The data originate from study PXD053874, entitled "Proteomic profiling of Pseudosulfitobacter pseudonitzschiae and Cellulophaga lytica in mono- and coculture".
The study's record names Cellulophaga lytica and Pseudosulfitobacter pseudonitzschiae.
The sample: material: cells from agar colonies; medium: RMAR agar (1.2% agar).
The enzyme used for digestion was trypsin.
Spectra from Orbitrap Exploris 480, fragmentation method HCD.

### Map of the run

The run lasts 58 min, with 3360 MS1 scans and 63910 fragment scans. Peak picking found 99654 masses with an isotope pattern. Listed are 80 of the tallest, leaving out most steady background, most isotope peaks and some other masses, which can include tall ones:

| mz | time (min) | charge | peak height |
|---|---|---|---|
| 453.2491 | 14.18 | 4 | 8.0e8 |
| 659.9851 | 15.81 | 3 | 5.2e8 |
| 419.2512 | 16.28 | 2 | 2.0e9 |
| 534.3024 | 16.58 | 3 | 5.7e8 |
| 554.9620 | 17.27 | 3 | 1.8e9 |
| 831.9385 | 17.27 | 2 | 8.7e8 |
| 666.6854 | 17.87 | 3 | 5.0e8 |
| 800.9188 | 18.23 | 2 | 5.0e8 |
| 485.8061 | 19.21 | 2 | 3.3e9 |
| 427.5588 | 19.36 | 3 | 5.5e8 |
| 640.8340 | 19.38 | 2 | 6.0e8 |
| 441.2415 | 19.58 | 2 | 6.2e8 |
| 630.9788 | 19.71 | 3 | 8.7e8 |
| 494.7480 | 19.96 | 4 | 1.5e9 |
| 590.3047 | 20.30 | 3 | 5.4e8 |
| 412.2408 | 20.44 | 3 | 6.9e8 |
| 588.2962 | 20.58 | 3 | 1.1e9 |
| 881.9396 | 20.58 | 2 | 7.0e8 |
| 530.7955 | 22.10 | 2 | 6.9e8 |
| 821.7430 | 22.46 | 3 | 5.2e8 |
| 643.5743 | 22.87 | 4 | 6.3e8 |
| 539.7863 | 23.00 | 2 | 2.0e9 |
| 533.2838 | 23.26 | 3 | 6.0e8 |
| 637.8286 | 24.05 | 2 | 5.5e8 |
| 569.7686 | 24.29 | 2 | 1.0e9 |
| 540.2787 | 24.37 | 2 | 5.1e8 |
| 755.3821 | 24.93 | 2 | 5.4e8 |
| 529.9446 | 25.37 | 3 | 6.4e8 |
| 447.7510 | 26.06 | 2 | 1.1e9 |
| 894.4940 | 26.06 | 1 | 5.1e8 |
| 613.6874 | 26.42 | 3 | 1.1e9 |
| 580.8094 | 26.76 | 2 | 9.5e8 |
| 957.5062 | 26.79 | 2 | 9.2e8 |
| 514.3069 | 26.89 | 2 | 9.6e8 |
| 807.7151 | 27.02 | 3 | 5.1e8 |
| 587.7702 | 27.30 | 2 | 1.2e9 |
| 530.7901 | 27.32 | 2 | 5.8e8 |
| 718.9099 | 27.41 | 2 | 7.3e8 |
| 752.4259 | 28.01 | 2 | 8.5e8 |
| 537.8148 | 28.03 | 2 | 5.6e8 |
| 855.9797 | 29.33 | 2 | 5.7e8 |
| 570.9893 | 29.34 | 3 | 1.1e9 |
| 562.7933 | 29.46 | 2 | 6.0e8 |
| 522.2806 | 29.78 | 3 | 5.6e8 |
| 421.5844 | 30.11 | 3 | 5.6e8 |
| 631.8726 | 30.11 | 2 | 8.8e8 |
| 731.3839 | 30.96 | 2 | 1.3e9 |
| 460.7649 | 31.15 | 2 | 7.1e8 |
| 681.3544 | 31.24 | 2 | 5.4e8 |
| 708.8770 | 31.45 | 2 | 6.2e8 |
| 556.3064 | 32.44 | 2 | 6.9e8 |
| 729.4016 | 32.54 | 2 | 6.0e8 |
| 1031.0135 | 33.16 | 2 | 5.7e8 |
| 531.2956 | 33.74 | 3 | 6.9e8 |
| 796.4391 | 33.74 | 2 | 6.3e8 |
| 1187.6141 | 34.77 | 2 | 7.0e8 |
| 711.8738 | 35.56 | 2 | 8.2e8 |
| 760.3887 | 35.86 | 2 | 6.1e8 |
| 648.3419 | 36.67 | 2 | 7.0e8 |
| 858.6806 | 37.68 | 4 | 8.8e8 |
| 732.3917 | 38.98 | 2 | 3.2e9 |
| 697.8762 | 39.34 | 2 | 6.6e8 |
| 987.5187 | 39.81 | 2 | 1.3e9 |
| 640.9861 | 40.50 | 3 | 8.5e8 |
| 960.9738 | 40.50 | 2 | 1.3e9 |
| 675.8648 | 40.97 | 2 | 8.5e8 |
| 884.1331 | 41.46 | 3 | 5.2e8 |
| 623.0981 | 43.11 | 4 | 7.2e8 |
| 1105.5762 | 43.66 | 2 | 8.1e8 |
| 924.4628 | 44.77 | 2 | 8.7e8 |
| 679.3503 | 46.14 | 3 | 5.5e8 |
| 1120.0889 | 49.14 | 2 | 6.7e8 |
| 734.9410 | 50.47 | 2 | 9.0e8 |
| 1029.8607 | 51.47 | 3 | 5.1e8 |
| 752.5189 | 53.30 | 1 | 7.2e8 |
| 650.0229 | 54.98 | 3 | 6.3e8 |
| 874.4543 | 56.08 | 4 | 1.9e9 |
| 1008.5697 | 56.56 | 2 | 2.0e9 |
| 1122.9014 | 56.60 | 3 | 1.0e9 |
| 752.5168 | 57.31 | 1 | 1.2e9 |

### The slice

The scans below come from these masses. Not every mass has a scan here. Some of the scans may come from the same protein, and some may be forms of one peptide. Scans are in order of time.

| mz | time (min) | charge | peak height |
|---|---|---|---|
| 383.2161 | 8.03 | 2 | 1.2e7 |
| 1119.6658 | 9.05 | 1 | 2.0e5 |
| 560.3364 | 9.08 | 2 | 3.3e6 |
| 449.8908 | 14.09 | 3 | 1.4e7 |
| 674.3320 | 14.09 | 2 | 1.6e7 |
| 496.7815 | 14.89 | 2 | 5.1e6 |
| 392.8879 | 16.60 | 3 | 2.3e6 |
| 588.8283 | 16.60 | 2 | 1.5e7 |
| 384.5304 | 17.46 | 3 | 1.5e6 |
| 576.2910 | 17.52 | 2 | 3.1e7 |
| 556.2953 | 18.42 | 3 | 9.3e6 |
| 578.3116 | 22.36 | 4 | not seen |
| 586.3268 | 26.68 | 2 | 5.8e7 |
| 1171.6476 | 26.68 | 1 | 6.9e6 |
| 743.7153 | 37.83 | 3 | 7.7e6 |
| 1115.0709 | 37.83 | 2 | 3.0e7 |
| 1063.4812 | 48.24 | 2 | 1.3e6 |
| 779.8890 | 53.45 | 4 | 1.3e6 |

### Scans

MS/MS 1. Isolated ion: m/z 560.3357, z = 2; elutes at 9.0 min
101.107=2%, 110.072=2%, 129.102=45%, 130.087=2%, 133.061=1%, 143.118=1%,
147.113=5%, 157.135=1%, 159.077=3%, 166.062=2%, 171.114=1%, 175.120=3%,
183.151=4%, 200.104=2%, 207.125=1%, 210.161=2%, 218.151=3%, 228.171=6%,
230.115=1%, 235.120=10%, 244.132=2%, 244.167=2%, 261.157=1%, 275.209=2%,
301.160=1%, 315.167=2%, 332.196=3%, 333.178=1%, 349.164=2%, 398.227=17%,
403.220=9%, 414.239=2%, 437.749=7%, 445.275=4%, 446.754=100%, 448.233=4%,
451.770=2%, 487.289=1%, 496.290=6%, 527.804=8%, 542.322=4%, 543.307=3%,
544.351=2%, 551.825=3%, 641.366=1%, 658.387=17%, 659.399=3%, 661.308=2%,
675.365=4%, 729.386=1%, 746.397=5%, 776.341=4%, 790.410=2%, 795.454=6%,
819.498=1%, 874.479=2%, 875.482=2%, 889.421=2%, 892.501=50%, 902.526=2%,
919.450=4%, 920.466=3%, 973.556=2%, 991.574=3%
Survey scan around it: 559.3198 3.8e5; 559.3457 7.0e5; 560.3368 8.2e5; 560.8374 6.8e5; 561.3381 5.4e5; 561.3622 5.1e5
Rank 1: KVPHNVLNAK
Estimated confidence: 0.99
Peak identities: 147.11 = y1, 218.15 = y2, 332.20 = y3, 445.28 = y4, 544.35 = y5, 658.39 = y6, 795.45 = y7, 398.23 = y7^2, 892.50 = y8, 446.75 = y8^2, 991.57 = y9, 496.29 = y9^2, 228.17 = b2, 902.53 = b8, 451.77 = b8^2, 973.56 = b9, 487.29 = b9^2, 129.10 = y1-H2O, 130.09 = y1-NH3, 315.17 = y3-NH3, 641.37 = y6-NH3, 875.48 = y8-NH3, 210.16 = b2-H2O, 101.11 = a1, 551.83 = precursor-NH3^2, 207.13 = int. PH-CO, 235.12 = int. PH, 349.16 = int. PHN, 448.23 = int. VPHN, 675.37 = int. PHNVLN, 110.07 = imm(H)

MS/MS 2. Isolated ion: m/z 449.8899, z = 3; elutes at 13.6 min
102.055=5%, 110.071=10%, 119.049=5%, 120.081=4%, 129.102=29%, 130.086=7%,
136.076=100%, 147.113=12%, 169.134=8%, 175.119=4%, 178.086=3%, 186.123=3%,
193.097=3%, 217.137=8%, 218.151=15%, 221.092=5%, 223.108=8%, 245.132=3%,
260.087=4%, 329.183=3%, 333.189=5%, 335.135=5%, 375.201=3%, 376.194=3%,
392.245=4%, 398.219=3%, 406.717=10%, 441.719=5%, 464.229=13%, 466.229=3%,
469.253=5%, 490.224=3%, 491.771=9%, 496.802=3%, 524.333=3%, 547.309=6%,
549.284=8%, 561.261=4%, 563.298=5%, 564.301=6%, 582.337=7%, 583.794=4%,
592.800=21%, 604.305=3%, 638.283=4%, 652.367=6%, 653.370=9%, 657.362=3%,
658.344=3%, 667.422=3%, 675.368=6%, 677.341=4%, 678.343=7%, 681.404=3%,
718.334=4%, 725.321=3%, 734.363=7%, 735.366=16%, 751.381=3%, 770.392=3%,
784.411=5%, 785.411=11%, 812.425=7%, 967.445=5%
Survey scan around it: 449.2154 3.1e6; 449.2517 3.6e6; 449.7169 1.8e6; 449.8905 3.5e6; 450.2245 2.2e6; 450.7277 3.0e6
Rank 1: YSDGLHQSIEAK
Estimated confidence: 0.99
Peak identities: 147.11 = y1, 218.15 = y2, 547.31 = y5, 675.37 = y6, 812.43 = y7, 406.72 = y7^2, 491.77 = y9^2, 549.28 = y10^2, 592.80 = y11^2, 129.10 = y1-H2O, 130.09 = y1-NH3, 329.18 = y3-H2O, 657.36 = y6-H2O, 658.34 = y6-NH3, 583.79 = y11-H2O^2, 223.11 = a2, 260.09 = int. SDG, 102.06 = imm(E), 110.07 = imm(H), 136.08 = imm(Y)
Looks chimeric with: YGNVMASR, 2+, precursor 449.22. Ions: 175.12 = y1, 221.09 = b2, 333.19 = y3, 335.14 = b3, 464.23 = y4, 563.30 = y5, 677.34 = y6, 734.36 = y7

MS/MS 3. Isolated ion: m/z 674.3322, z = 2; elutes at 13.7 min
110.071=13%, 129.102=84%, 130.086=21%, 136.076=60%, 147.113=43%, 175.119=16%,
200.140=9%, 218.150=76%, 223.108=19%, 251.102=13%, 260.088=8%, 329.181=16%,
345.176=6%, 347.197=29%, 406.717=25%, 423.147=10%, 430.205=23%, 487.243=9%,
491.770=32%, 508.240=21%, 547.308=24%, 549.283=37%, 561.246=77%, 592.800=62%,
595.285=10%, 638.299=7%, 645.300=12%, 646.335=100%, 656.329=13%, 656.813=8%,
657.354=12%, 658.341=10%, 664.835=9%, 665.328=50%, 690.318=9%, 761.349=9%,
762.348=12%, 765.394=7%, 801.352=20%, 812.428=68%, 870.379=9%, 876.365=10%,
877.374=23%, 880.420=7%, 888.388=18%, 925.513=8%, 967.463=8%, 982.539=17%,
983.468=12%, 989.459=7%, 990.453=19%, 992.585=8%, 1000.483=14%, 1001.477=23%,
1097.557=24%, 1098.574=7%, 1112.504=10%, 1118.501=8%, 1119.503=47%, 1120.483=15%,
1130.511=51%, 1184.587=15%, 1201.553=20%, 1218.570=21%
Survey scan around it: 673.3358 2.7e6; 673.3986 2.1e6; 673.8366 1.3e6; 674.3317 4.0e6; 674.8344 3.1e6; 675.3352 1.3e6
Same neutral mass as scan 2, in a different charge state and at about the same time. Recurring here: scan 2's y1, y2, y5, y7, y7^2, y9^2, y10^2 and y11^2.
Rank 1: YSDGLHQSIEAK
Estimated confidence: 0.99
Peak identities: 147.11 = y1, 218.15 = y2, 347.20 = y3, 547.31 = y5, 812.43 = y7, 406.72 = y7^2, 925.51 = y8, 982.54 = y9, 491.77 = y9^2, 1097.56 = y10, 549.28 = y10^2, 1184.59 = y11, 592.80 = y11^2, 251.10 = b2, 423.15 = b4, 801.35 = b7, 888.39 = b8, 1001.48 = b9, 1130.51 = b10, 1201.55 = b11, 129.10 = y1-H2O, 130.09 = y1-NH3, 200.14 = y2-H2O, 329.18 = y3-H2O, 657.35 = y6-H2O, 658.34 = y6-NH3, 870.38 = b8-H2O, 983.47 = b9-H2O, 1112.50 = b10-H2O, 223.11 = a2, 665.33 = precursor-H2O^2, 260.09 = int. SDG, 110.07 = imm(H), 136.08 = imm(Y)
Looks chimeric with: KVEIDAEADAER, 2+, precursor 673.33. Ions: 175.12 = y1, 761.35 = y7, 876.37 = y8, 989.46 = y9, 1118.50 = y10

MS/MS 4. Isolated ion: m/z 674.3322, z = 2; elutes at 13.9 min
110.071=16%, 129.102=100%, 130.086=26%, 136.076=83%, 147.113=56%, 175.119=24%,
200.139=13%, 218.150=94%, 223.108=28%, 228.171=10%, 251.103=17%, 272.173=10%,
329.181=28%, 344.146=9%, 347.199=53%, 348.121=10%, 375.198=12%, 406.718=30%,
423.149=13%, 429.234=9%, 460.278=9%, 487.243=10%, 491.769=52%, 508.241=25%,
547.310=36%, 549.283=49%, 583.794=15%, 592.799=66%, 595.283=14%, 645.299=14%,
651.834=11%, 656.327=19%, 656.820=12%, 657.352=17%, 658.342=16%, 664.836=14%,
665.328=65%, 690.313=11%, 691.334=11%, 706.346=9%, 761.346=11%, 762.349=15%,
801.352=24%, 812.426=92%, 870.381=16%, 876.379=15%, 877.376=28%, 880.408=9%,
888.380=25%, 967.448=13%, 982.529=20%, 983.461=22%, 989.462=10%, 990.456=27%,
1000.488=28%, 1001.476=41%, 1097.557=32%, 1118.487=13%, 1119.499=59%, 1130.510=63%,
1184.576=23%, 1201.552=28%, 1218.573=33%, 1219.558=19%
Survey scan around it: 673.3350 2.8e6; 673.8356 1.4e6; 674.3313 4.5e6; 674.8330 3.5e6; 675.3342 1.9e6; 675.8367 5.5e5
The same precursor as scan 3 and at about the same time. Shared peaks include scan 3's y7, y7^2, y9, y9^2, y10, y10^2, y11 and y11^2.
Rank 1: YSDGLHQSIEAK
Estimated confidence: 0.99
Peak identities: 147.11 = y1, 218.15 = y2, 347.20 = y3, 460.28 = y4, 547.31 = y5, 812.43 = y7, 406.72 = y7^2, 982.53 = y9, 491.77 = y9^2, 1097.56 = y10, 549.28 = y10^2, 1184.58 = y11, 592.80 = y11^2, 251.10 = b2, 423.15 = b4, 801.35 = b7, 888.38 = b8, 1001.48 = b9, 1130.51 = b10, 1201.55 = b11, 129.10 = y1-H2O, 130.09 = y1-NH3, 200.14 = y2-H2O, 329.18 = y3-H2O, 657.35 = y6-H2O, 658.34 = y6-NH3, 583.79 = y11-H2O^2, 348.12 = b3-H2O, 870.38 = b8-H2O, 983.46 = b9-H2O, 223.11 = a2, 665.33 = precursor-H2O^2, 110.07 = imm(H), 136.08 = imm(Y)

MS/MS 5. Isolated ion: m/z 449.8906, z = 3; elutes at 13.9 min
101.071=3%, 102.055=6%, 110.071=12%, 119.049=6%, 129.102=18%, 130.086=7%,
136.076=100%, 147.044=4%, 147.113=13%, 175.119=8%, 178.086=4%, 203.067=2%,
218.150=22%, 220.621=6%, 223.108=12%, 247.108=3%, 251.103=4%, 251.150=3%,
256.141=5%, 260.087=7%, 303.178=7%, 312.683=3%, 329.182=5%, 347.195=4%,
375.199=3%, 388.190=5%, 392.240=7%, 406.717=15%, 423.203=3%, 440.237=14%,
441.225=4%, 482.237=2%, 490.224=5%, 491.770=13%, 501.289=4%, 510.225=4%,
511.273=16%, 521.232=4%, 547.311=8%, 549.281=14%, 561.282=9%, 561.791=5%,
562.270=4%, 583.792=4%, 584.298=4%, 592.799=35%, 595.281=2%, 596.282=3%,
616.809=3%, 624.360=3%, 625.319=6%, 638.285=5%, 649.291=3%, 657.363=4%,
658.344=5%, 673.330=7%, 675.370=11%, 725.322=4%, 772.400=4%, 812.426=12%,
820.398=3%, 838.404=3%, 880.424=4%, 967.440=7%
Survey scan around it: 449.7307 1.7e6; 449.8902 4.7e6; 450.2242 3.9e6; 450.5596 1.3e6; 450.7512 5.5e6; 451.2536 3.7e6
The same neutral mass as scan 3, at another charge and at about the same time. Shared peaks include scan 3's y2, y3, y5, y7, y7^2, y9^2, y10^2 and y11^2.
Rank 1: YSDGLHQSIEAK
Estimated confidence: 0.99
Peak identities: 147.11 = y1, 218.15 = y2, 347.20 = y3, 547.31 = y5, 675.37 = y6, 812.43 = y7, 406.72 = y7^2, 491.77 = y9^2, 549.28 = y10^2, 592.80 = y11^2, 251.10 = b2, 129.10 = y1-H2O, 130.09 = y1-NH3, 329.18 = y3-H2O, 657.36 = y6-H2O, 658.34 = y6-NH3, 583.79 = y11-H2O^2, 223.11 = a2, 203.07 = int. SD, 251.15 = int. LH, 260.09 = int. SDG, 101.07 = imm(Q), 102.06 = imm(E), 110.07 = imm(H), 136.08 = imm(Y), 584.30 = y11-H2O^2 isotope

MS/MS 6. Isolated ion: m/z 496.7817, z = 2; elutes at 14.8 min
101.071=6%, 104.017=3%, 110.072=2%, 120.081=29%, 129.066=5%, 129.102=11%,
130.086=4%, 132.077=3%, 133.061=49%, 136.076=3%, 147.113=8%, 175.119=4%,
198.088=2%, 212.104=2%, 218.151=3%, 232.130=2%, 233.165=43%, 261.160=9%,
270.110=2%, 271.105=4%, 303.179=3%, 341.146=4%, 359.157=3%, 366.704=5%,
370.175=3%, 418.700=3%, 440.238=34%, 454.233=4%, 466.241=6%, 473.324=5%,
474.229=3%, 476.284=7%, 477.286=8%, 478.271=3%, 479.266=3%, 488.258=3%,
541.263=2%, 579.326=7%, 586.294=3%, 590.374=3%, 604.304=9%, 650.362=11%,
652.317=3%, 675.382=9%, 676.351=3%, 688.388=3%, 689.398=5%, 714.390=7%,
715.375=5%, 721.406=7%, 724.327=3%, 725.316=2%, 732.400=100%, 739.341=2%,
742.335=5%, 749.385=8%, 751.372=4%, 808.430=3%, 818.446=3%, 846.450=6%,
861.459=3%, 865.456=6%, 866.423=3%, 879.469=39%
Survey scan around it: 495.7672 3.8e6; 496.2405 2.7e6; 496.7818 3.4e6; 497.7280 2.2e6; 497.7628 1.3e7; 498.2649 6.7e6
Rank 1: LFGSDRVAK
Estimated confidence: 0.99
Peak identities: 147.11 = y1, 218.15 = y2, 473.32 = y4, 675.38 = y6, 732.40 = y7, 366.70 = y7^2, 879.47 = y8, 440.24 = y8^2, 261.16 = b2, 846.45 = b8, 129.10 = y1-H2O, 130.09 = y1-NH3, 714.39 = y7-H2O, 715.38 = y7-NH3, 861.46 = y8-H2O, 233.17 = a2, 120.08 = imm(F)
Looks chimeric with: GAGSAALYGAR, 2+, precursor 497.26. Ions: 129.07 = b2, 175.12 = y1, 303.18 = y3, 466.24 = y4, 579.33 = y5, 650.36 = y6, 808.43 = y8, 865.46 = y9

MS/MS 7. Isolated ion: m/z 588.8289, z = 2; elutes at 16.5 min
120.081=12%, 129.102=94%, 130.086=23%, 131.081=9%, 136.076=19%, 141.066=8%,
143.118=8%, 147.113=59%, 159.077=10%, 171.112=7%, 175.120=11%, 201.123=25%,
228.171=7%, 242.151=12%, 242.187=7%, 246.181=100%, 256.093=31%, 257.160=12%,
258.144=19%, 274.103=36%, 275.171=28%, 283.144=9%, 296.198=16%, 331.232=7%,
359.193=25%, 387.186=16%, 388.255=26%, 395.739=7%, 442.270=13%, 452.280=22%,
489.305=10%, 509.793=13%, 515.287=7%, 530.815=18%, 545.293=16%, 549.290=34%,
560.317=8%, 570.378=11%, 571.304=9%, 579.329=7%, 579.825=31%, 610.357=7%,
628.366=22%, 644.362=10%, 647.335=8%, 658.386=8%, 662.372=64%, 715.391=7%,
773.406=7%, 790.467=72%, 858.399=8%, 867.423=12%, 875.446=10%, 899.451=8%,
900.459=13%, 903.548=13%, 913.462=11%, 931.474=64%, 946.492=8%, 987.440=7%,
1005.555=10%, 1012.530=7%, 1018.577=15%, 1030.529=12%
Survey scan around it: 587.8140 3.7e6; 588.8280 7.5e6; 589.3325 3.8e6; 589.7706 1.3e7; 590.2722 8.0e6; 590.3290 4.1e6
Rank 1: GTDIKLSTDVK
Estimated confidence: 0.99
Peak identities: 147.11 = y1, 246.18 = y2, 549.29 = y5, 662.37 = y6, 790.47 = y7, 395.74 = y7^2, 903.55 = y8, 452.28 = y8^2, 1018.58 = y9, 509.79 = y9^2, 560.32 = y10^2, 159.08 = b2, 274.10 = b3, 387.19 = b4, 515.29 = b5, 258.14 = b5^2, 628.37 = b6, 931.47 = b9, 129.10 = y1-H2O, 130.09 = y1-NH3, 228.17 = y2-H2O, 644.36 = y6-H2O, 141.07 = b2-H2O, 256.09 = b3-H2O, 610.36 = b6-H2O, 913.46 = b9-H2O, 1012.53 = b10-H2O, 131.08 = a2, 359.19 = a4, 579.83 = precursor-H2O^2, 201.12 = int. LS, 242.19 = int. IK

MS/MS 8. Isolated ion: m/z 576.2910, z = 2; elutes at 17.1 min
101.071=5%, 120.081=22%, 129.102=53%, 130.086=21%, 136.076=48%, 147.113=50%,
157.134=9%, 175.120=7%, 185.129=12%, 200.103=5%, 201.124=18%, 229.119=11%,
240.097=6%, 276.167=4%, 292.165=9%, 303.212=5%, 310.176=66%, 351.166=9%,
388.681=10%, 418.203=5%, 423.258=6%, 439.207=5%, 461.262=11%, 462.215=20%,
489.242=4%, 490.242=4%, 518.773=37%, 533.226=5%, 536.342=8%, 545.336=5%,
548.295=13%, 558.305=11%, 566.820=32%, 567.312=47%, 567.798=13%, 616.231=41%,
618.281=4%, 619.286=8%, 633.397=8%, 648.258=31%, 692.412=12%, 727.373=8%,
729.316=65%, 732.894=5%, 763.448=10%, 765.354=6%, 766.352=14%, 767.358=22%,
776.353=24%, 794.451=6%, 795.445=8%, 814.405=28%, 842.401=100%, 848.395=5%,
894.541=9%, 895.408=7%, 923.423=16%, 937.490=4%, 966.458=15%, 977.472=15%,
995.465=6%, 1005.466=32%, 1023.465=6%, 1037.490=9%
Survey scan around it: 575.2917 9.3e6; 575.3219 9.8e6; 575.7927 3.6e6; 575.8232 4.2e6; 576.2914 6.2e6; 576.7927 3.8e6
Rank 1: DDRNDLIYK
Estimated confidence: 0.99
Peak identities: 147.11 = y1, 310.18 = y2, 423.26 = y3, 536.34 = y4, 461.26 = y7^2, 518.77 = y8^2, 616.23 = b5, 729.32 = b6, 842.40 = b7, 1005.47 = b8, 129.10 = y1-H2O, 130.09 = y1-NH3, 292.17 = y2-H2O, 814.41 = a7, 977.47 = a8, 201.12 = int. DL-CO, 229.12 = int. DL, 136.08 = imm(Y)

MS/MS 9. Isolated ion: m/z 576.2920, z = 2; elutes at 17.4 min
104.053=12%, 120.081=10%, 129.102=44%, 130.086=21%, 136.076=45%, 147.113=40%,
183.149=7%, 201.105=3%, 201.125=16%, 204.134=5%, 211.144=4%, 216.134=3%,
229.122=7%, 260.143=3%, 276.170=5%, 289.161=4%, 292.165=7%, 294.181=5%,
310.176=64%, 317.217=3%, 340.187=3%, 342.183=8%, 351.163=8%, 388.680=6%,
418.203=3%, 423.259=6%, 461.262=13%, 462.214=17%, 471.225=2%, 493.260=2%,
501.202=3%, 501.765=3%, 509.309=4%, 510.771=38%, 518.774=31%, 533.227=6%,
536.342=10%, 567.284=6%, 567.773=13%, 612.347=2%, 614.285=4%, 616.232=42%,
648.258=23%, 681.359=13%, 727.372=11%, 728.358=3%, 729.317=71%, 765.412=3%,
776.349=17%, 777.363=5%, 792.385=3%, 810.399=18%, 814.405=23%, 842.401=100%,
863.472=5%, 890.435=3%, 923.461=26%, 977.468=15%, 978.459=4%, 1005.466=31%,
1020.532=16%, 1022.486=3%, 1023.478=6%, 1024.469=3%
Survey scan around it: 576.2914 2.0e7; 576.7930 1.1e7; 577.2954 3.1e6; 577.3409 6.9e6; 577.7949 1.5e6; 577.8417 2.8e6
Same precursor as scan 8 and at about the same time. Shared peaks include that scan's b7, b8, y1, y2, y3, y4, y7^2 and y8^2.
Rank 1: DDRNDLIYK
Estimated confidence: 0.99
Peak identities: 147.11 = y1, 310.18 = y2, 423.26 = y3, 536.34 = y4, 765.41 = y6, 461.26 = y7^2, 518.77 = y8^2, 501.20 = b4, 616.23 = b5, 729.32 = b6, 842.40 = b7, 1005.47 = b8, 129.10 = y1-H2O, 130.09 = y1-NH3, 292.17 = y2-H2O, 814.41 = a7, 977.47 = a8, 567.28 = precursor-H2O^2, 567.77 = precursor-NH3^2, 136.08 = imm(Y)

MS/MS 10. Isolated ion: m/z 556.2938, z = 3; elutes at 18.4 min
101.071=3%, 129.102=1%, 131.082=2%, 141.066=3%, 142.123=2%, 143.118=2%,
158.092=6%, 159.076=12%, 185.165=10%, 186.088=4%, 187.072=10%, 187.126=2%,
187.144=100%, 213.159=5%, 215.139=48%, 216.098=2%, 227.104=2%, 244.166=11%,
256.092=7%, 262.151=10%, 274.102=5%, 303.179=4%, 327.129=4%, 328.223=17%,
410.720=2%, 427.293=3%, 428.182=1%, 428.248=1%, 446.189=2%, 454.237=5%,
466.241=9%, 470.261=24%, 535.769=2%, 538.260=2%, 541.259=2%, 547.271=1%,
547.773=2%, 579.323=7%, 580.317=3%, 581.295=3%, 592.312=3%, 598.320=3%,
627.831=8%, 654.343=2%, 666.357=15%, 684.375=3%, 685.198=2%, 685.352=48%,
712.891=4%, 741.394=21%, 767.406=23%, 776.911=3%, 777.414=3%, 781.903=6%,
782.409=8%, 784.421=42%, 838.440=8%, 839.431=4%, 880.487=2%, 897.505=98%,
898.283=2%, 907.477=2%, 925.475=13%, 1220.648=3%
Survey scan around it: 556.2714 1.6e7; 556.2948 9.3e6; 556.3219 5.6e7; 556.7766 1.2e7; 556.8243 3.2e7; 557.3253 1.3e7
Rank 1: NAGGLAIIGTERHDSR
Estimated confidence: 0.90
Peak identities: 262.15 = y2, 535.77 = y9^2, 592.31 = y10^2, 627.83 = y11^2, 684.38 = y12^2, 712.89 = y13^2, 741.39 = y14^2, 776.91 = y15^2, 186.09 = b2, 466.24 = b6-H2O, 579.32 = b7-H2O, 580.32 = b7-NH3, 158.09 = a2, 777.41 = y15^2 isotope
Looks chimeric with: TILVSQPEPK, 2+, precursor 556.32. Ions: 215.14 = b2, 244.17 = y2, 328.22 = b3, 427.29 = b4, 470.26 = y4, 598.32 = y5, 685.35 = y6, 784.42 = y7, 897.51 = y8

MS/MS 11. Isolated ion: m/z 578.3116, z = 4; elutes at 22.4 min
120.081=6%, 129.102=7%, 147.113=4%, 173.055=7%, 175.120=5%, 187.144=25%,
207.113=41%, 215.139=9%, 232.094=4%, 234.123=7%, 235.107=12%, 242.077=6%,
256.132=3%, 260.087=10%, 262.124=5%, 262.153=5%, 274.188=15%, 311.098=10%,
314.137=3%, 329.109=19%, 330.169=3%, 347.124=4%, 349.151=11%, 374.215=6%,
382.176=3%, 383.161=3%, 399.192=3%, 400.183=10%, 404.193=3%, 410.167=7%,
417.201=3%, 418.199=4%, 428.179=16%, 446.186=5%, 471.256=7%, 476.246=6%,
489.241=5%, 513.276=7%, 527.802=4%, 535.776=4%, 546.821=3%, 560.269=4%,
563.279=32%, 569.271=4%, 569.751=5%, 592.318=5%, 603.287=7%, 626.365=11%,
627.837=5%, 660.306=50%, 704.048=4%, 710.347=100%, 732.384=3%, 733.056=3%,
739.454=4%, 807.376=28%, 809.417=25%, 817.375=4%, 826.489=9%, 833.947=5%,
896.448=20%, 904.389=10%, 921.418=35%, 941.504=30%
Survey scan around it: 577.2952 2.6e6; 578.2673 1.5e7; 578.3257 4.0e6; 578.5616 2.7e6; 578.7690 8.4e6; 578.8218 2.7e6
Relative to scan 10, the neutral mass is about 643.36 Da heavier. The peaks in common include that scan's y2, y9^2, y10^2 and y11^2.
Rank 1: LSTDVKNAGGLAIIGTERHDSR
Estimated confidence: 0.90
Peak identities: 175.12 = y1, 262.15 = y2, 535.78 = y9^2, 592.32 = y10^2, 627.84 = y11^2, 833.95 = y16^2, 704.05 = y20^3, 733.06 = y21^3, 417.20 = b4, 399.19 = b4-H2O

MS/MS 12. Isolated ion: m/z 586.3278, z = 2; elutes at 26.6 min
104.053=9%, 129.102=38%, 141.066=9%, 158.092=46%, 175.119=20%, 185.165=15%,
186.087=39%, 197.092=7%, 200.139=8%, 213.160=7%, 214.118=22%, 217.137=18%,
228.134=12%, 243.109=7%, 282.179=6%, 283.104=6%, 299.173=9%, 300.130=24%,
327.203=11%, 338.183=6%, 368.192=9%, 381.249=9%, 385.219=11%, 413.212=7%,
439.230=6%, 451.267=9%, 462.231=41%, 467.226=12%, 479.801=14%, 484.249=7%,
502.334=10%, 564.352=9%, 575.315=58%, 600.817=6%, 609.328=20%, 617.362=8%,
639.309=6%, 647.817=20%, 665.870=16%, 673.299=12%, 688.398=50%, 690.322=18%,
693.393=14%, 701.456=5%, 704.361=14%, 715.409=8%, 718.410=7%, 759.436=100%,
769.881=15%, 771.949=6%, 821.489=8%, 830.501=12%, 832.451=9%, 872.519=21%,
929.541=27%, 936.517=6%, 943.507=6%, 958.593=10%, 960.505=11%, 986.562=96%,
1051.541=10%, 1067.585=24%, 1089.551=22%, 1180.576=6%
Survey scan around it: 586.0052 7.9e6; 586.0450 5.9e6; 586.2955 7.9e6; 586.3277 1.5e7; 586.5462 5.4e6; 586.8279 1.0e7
Rank 1: NAGGLAIIGTER
Estimated confidence: 0.99
Peak identities: 175.12 = y1, 462.23 = y4, 575.32 = y5, 688.40 = y6, 759.44 = y7, 872.52 = y8, 929.54 = y9, 986.56 = y10, 186.09 = b2, 243.11 = b3, 300.13 = b4, 413.21 = b5, 484.25 = b6, 283.10 = b4-NH3, 467.23 = b6-NH3, 693.39 = b8-NH3, 158.09 = a2, 385.22 = a5, 228.13 = int. GGL, 299.17 = int. AGGL
Looks chimeric with: KTMTNNIMINEDDKEILYR, 4+, precursor 586.04. Ions: 338.18 = y2, 451.27 = y3, 564.35 = y4, 690.32 = b6, 821.49 = y6, 936.52 = y7, 1051.54 = y8, 1180.58 = y9

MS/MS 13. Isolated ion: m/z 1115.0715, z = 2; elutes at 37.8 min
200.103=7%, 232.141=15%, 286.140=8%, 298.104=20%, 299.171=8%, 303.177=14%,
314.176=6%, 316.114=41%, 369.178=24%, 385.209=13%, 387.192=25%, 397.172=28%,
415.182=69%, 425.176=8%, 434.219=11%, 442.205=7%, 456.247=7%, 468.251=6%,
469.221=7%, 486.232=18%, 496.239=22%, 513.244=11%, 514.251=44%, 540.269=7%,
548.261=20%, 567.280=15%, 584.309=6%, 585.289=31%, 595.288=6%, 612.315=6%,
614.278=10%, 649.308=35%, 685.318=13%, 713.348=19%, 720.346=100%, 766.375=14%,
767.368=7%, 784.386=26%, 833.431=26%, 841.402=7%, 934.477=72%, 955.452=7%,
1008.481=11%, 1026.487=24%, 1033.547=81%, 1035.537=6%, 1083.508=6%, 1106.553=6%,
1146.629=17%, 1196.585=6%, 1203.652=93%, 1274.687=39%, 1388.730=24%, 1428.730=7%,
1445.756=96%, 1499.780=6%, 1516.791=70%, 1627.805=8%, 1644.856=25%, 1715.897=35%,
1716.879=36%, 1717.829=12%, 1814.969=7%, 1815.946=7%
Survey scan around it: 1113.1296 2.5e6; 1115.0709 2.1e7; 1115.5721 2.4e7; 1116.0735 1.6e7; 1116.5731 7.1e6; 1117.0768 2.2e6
Rank 1: EADVVAQAGNAGIVTIATNMAGR
Estimated confidence: 0.99
Peak identities: 232.14 = y2, 303.18 = y3, 434.22 = y4, 548.26 = y5, 649.31 = y6, 720.35 = y7, 833.43 = y8, 934.48 = y9, 1033.55 = y10, 1146.63 = y11, 1203.65 = y12, 1274.69 = y13, 1388.73 = y14, 1445.76 = y15, 1516.79 = y16, 1644.86 = y17, 1715.90 = y18, 1814.97 = y19, 316.11 = b3, 415.18 = b4, 514.25 = b5, 585.29 = b6, 713.35 = b7, 784.39 = b8, 841.40 = b9, 955.45 = b10, 1026.49 = b11, 1083.51 = b12, 1196.59 = b13, 1428.73 = y15-NH3, 298.10 = b3-H2O, 397.17 = b4-H2O, 496.24 = b5-H2O, 567.28 = b6-H2O, 766.38 = b8-H2O, 1008.48 = b11-H2O, 1106.55 = precursor-NH3^2, 200.10 = int. AQ, 286.14 = int. ADV, 299.17 = int. VAQ, 385.21 = int. ADVV

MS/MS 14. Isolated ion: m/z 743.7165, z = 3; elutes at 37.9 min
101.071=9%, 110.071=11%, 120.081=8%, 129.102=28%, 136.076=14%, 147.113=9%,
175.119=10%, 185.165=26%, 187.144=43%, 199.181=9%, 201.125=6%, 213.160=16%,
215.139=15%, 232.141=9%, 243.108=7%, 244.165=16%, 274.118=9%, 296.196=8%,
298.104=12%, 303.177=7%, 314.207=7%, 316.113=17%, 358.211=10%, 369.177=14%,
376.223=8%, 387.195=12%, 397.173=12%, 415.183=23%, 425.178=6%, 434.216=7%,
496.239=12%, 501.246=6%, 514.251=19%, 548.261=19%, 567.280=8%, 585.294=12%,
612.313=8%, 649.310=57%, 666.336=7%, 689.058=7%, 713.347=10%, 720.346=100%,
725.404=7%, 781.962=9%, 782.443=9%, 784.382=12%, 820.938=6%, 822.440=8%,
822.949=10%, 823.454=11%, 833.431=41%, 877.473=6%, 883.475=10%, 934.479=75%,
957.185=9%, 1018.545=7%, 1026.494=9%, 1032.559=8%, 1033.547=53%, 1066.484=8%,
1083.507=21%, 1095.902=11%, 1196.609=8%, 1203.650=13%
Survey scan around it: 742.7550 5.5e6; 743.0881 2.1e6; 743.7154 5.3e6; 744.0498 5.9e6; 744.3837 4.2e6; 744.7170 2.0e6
Same neutral mass as scan 13, in a different charge state and at about the same time. Recurring here: scan 13's y4, y5, y6, y7, y8, y9, y10 and y12.
Rank 1: EADVVAQAGNAGIVTIATNMAGR
Estimated confidence: 0.99
Peak identities: 175.12 = y1, 232.14 = y2, 303.18 = y3, 434.22 = y4, 548.26 = y5, 649.31 = y6, 720.35 = y7, 833.43 = y8, 934.48 = y9, 1033.55 = y10, 1203.65 = y12, 316.11 = b3, 415.18 = b4, 514.25 = b5, 585.29 = b6, 713.35 = b7, 784.38 = b8, 1026.49 = b11, 1083.51 = b12, 298.10 = b3-H2O, 397.17 = b4-H2O, 496.24 = b5-H2O, 567.28 = b6-H2O, 1066.48 = b12-NH3, 185.17 = int. IV-CO, 187.14 = int. TI-CO, 201.13 = int. VT, 213.16 = int. IV, 215.14 = int. TI, 243.11 = int. AGN, 296.20 = int. IVT-H2O, 314.21 = int. IVT, 101.07 = imm(Q)

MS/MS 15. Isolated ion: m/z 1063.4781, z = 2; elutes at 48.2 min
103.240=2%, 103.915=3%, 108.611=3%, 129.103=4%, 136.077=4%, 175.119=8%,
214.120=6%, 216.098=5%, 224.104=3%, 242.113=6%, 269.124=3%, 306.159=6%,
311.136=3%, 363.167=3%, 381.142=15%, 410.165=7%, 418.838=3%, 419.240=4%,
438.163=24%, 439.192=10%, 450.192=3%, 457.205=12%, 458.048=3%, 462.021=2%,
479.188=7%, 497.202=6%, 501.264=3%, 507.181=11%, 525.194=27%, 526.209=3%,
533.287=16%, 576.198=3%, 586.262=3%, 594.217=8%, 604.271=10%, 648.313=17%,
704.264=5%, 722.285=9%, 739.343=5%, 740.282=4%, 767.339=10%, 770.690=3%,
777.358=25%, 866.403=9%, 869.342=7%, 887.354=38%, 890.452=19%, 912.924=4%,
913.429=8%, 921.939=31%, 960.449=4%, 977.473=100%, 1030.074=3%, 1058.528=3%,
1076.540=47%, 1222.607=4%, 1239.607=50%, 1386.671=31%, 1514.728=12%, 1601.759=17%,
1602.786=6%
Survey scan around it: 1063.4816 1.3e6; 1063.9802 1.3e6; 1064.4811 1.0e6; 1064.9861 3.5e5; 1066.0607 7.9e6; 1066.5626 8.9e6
Rank 1: [-17.0265]-QGDPGSSQFYVSLEDNLMR
Estimated confidence: 0.99
Peak identities: 175.12 = y1, 306.16 = y2, 419.24 = y3, 533.29 = y4, 648.31 = y5, 777.36 = y6, 977.47 = y8, 1076.54 = y9, 1239.61 = y10, 1386.67 = y11, 1514.73 = y12, 1601.76 = y13, 921.94 = y16^2, 381.14 = b4, 438.16 = b5, 525.19 = b6, 740.28 = b8, 887.35 = b9, 960.45 = y8-NH3, 1058.53 = y9-H2O, 912.92 = y16-H2O^2, 913.43 = y16-NH3^2, 507.18 = b6-H2O, 594.22 = b7-H2O, 869.34 = b9-H2O, 410.17 = a5, 497.20 = a6, 216.10 = int. SQ, 224.10 = int. PGS-H2O, 242.11 = int. PGS, 363.17 = int. SQF, 457.21 = int. PGSSQ, 604.27 = int. PGSSQF, 136.08 = imm(Y)

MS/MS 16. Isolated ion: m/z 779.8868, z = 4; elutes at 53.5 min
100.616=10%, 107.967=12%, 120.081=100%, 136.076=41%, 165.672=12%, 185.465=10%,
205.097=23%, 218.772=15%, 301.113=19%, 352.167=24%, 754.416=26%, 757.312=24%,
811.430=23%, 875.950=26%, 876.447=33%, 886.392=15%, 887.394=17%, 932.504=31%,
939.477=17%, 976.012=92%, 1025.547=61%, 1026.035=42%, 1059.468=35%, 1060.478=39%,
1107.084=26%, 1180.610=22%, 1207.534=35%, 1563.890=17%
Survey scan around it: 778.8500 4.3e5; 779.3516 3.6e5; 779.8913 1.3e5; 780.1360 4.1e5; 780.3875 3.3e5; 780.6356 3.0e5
Rank 1: QGDPGSSQFYVSLEDNLMRLFGSDRVAK
Estimated confidence: 0.90
Peak identities: 811.43 = y14^2, 875.95 = y15^2, 932.50 = y16^2, 976.01 = y17^2, 1025.55 = y18^2, 1107.08 = y19^2, 1180.61 = y20^2, 939.48 = y25^3, 301.11 = b3, 757.31 = b8, 205.10 = int. FG, 120.08 = imm(F), 136.08 = imm(Y), 876.45 = y15^2 isotope

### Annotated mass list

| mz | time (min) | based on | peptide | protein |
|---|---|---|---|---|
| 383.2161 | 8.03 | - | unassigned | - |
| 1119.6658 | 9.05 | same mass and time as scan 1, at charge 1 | KVPHNVLNAK | secA |
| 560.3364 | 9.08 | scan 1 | KVPHNVLNAK | secA |
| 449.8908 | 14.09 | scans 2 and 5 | YSDGLHQSIEAK | secA |
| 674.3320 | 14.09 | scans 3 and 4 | YSDGLHQSIEAK | secA |
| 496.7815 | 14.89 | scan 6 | LFGSDRVAK | secA |
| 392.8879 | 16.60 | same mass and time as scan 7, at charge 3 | GTDIKLSTDVK | secA |
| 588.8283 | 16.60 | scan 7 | GTDIKLSTDVK | secA |
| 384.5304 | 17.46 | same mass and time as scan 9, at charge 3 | DDRNDLIYK | secA |
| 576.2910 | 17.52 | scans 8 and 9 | DDRNDLIYK | secA |
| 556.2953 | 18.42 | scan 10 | NAGGLAIIGTERHDSR | secA |
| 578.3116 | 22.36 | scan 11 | LSTDVKNAGGLAIIGTERHDSR | secA |
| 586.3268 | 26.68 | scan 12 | NAGGLAIIGTER | secA |
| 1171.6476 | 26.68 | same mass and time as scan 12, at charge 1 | NAGGLAIIGTER | secA |
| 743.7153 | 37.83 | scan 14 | EADVVAQAGNAGIVTIATNMAGR | secA |
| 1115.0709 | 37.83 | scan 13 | EADVVAQAGNAGIVTIATNMAGR | secA |
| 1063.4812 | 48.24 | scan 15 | [-17.0265]-QGDPGSSQFYVSLEDNLMR | secA |
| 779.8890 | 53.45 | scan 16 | QGDPGSSQFYVSLEDNLMRLFGSDRVAK | secA |

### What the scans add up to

- Scans 1, 2, 3, 4, 5, 6, 7, 8, 9, 10, 11, 12, 13, 14, 15 and 16: 11 peptides of Protein translocase subunit SecA (secA, F0RFD6). These scans cover residues 529-540, 601-609, 653-662, 667-716 and 729-756 of its 1120 residues.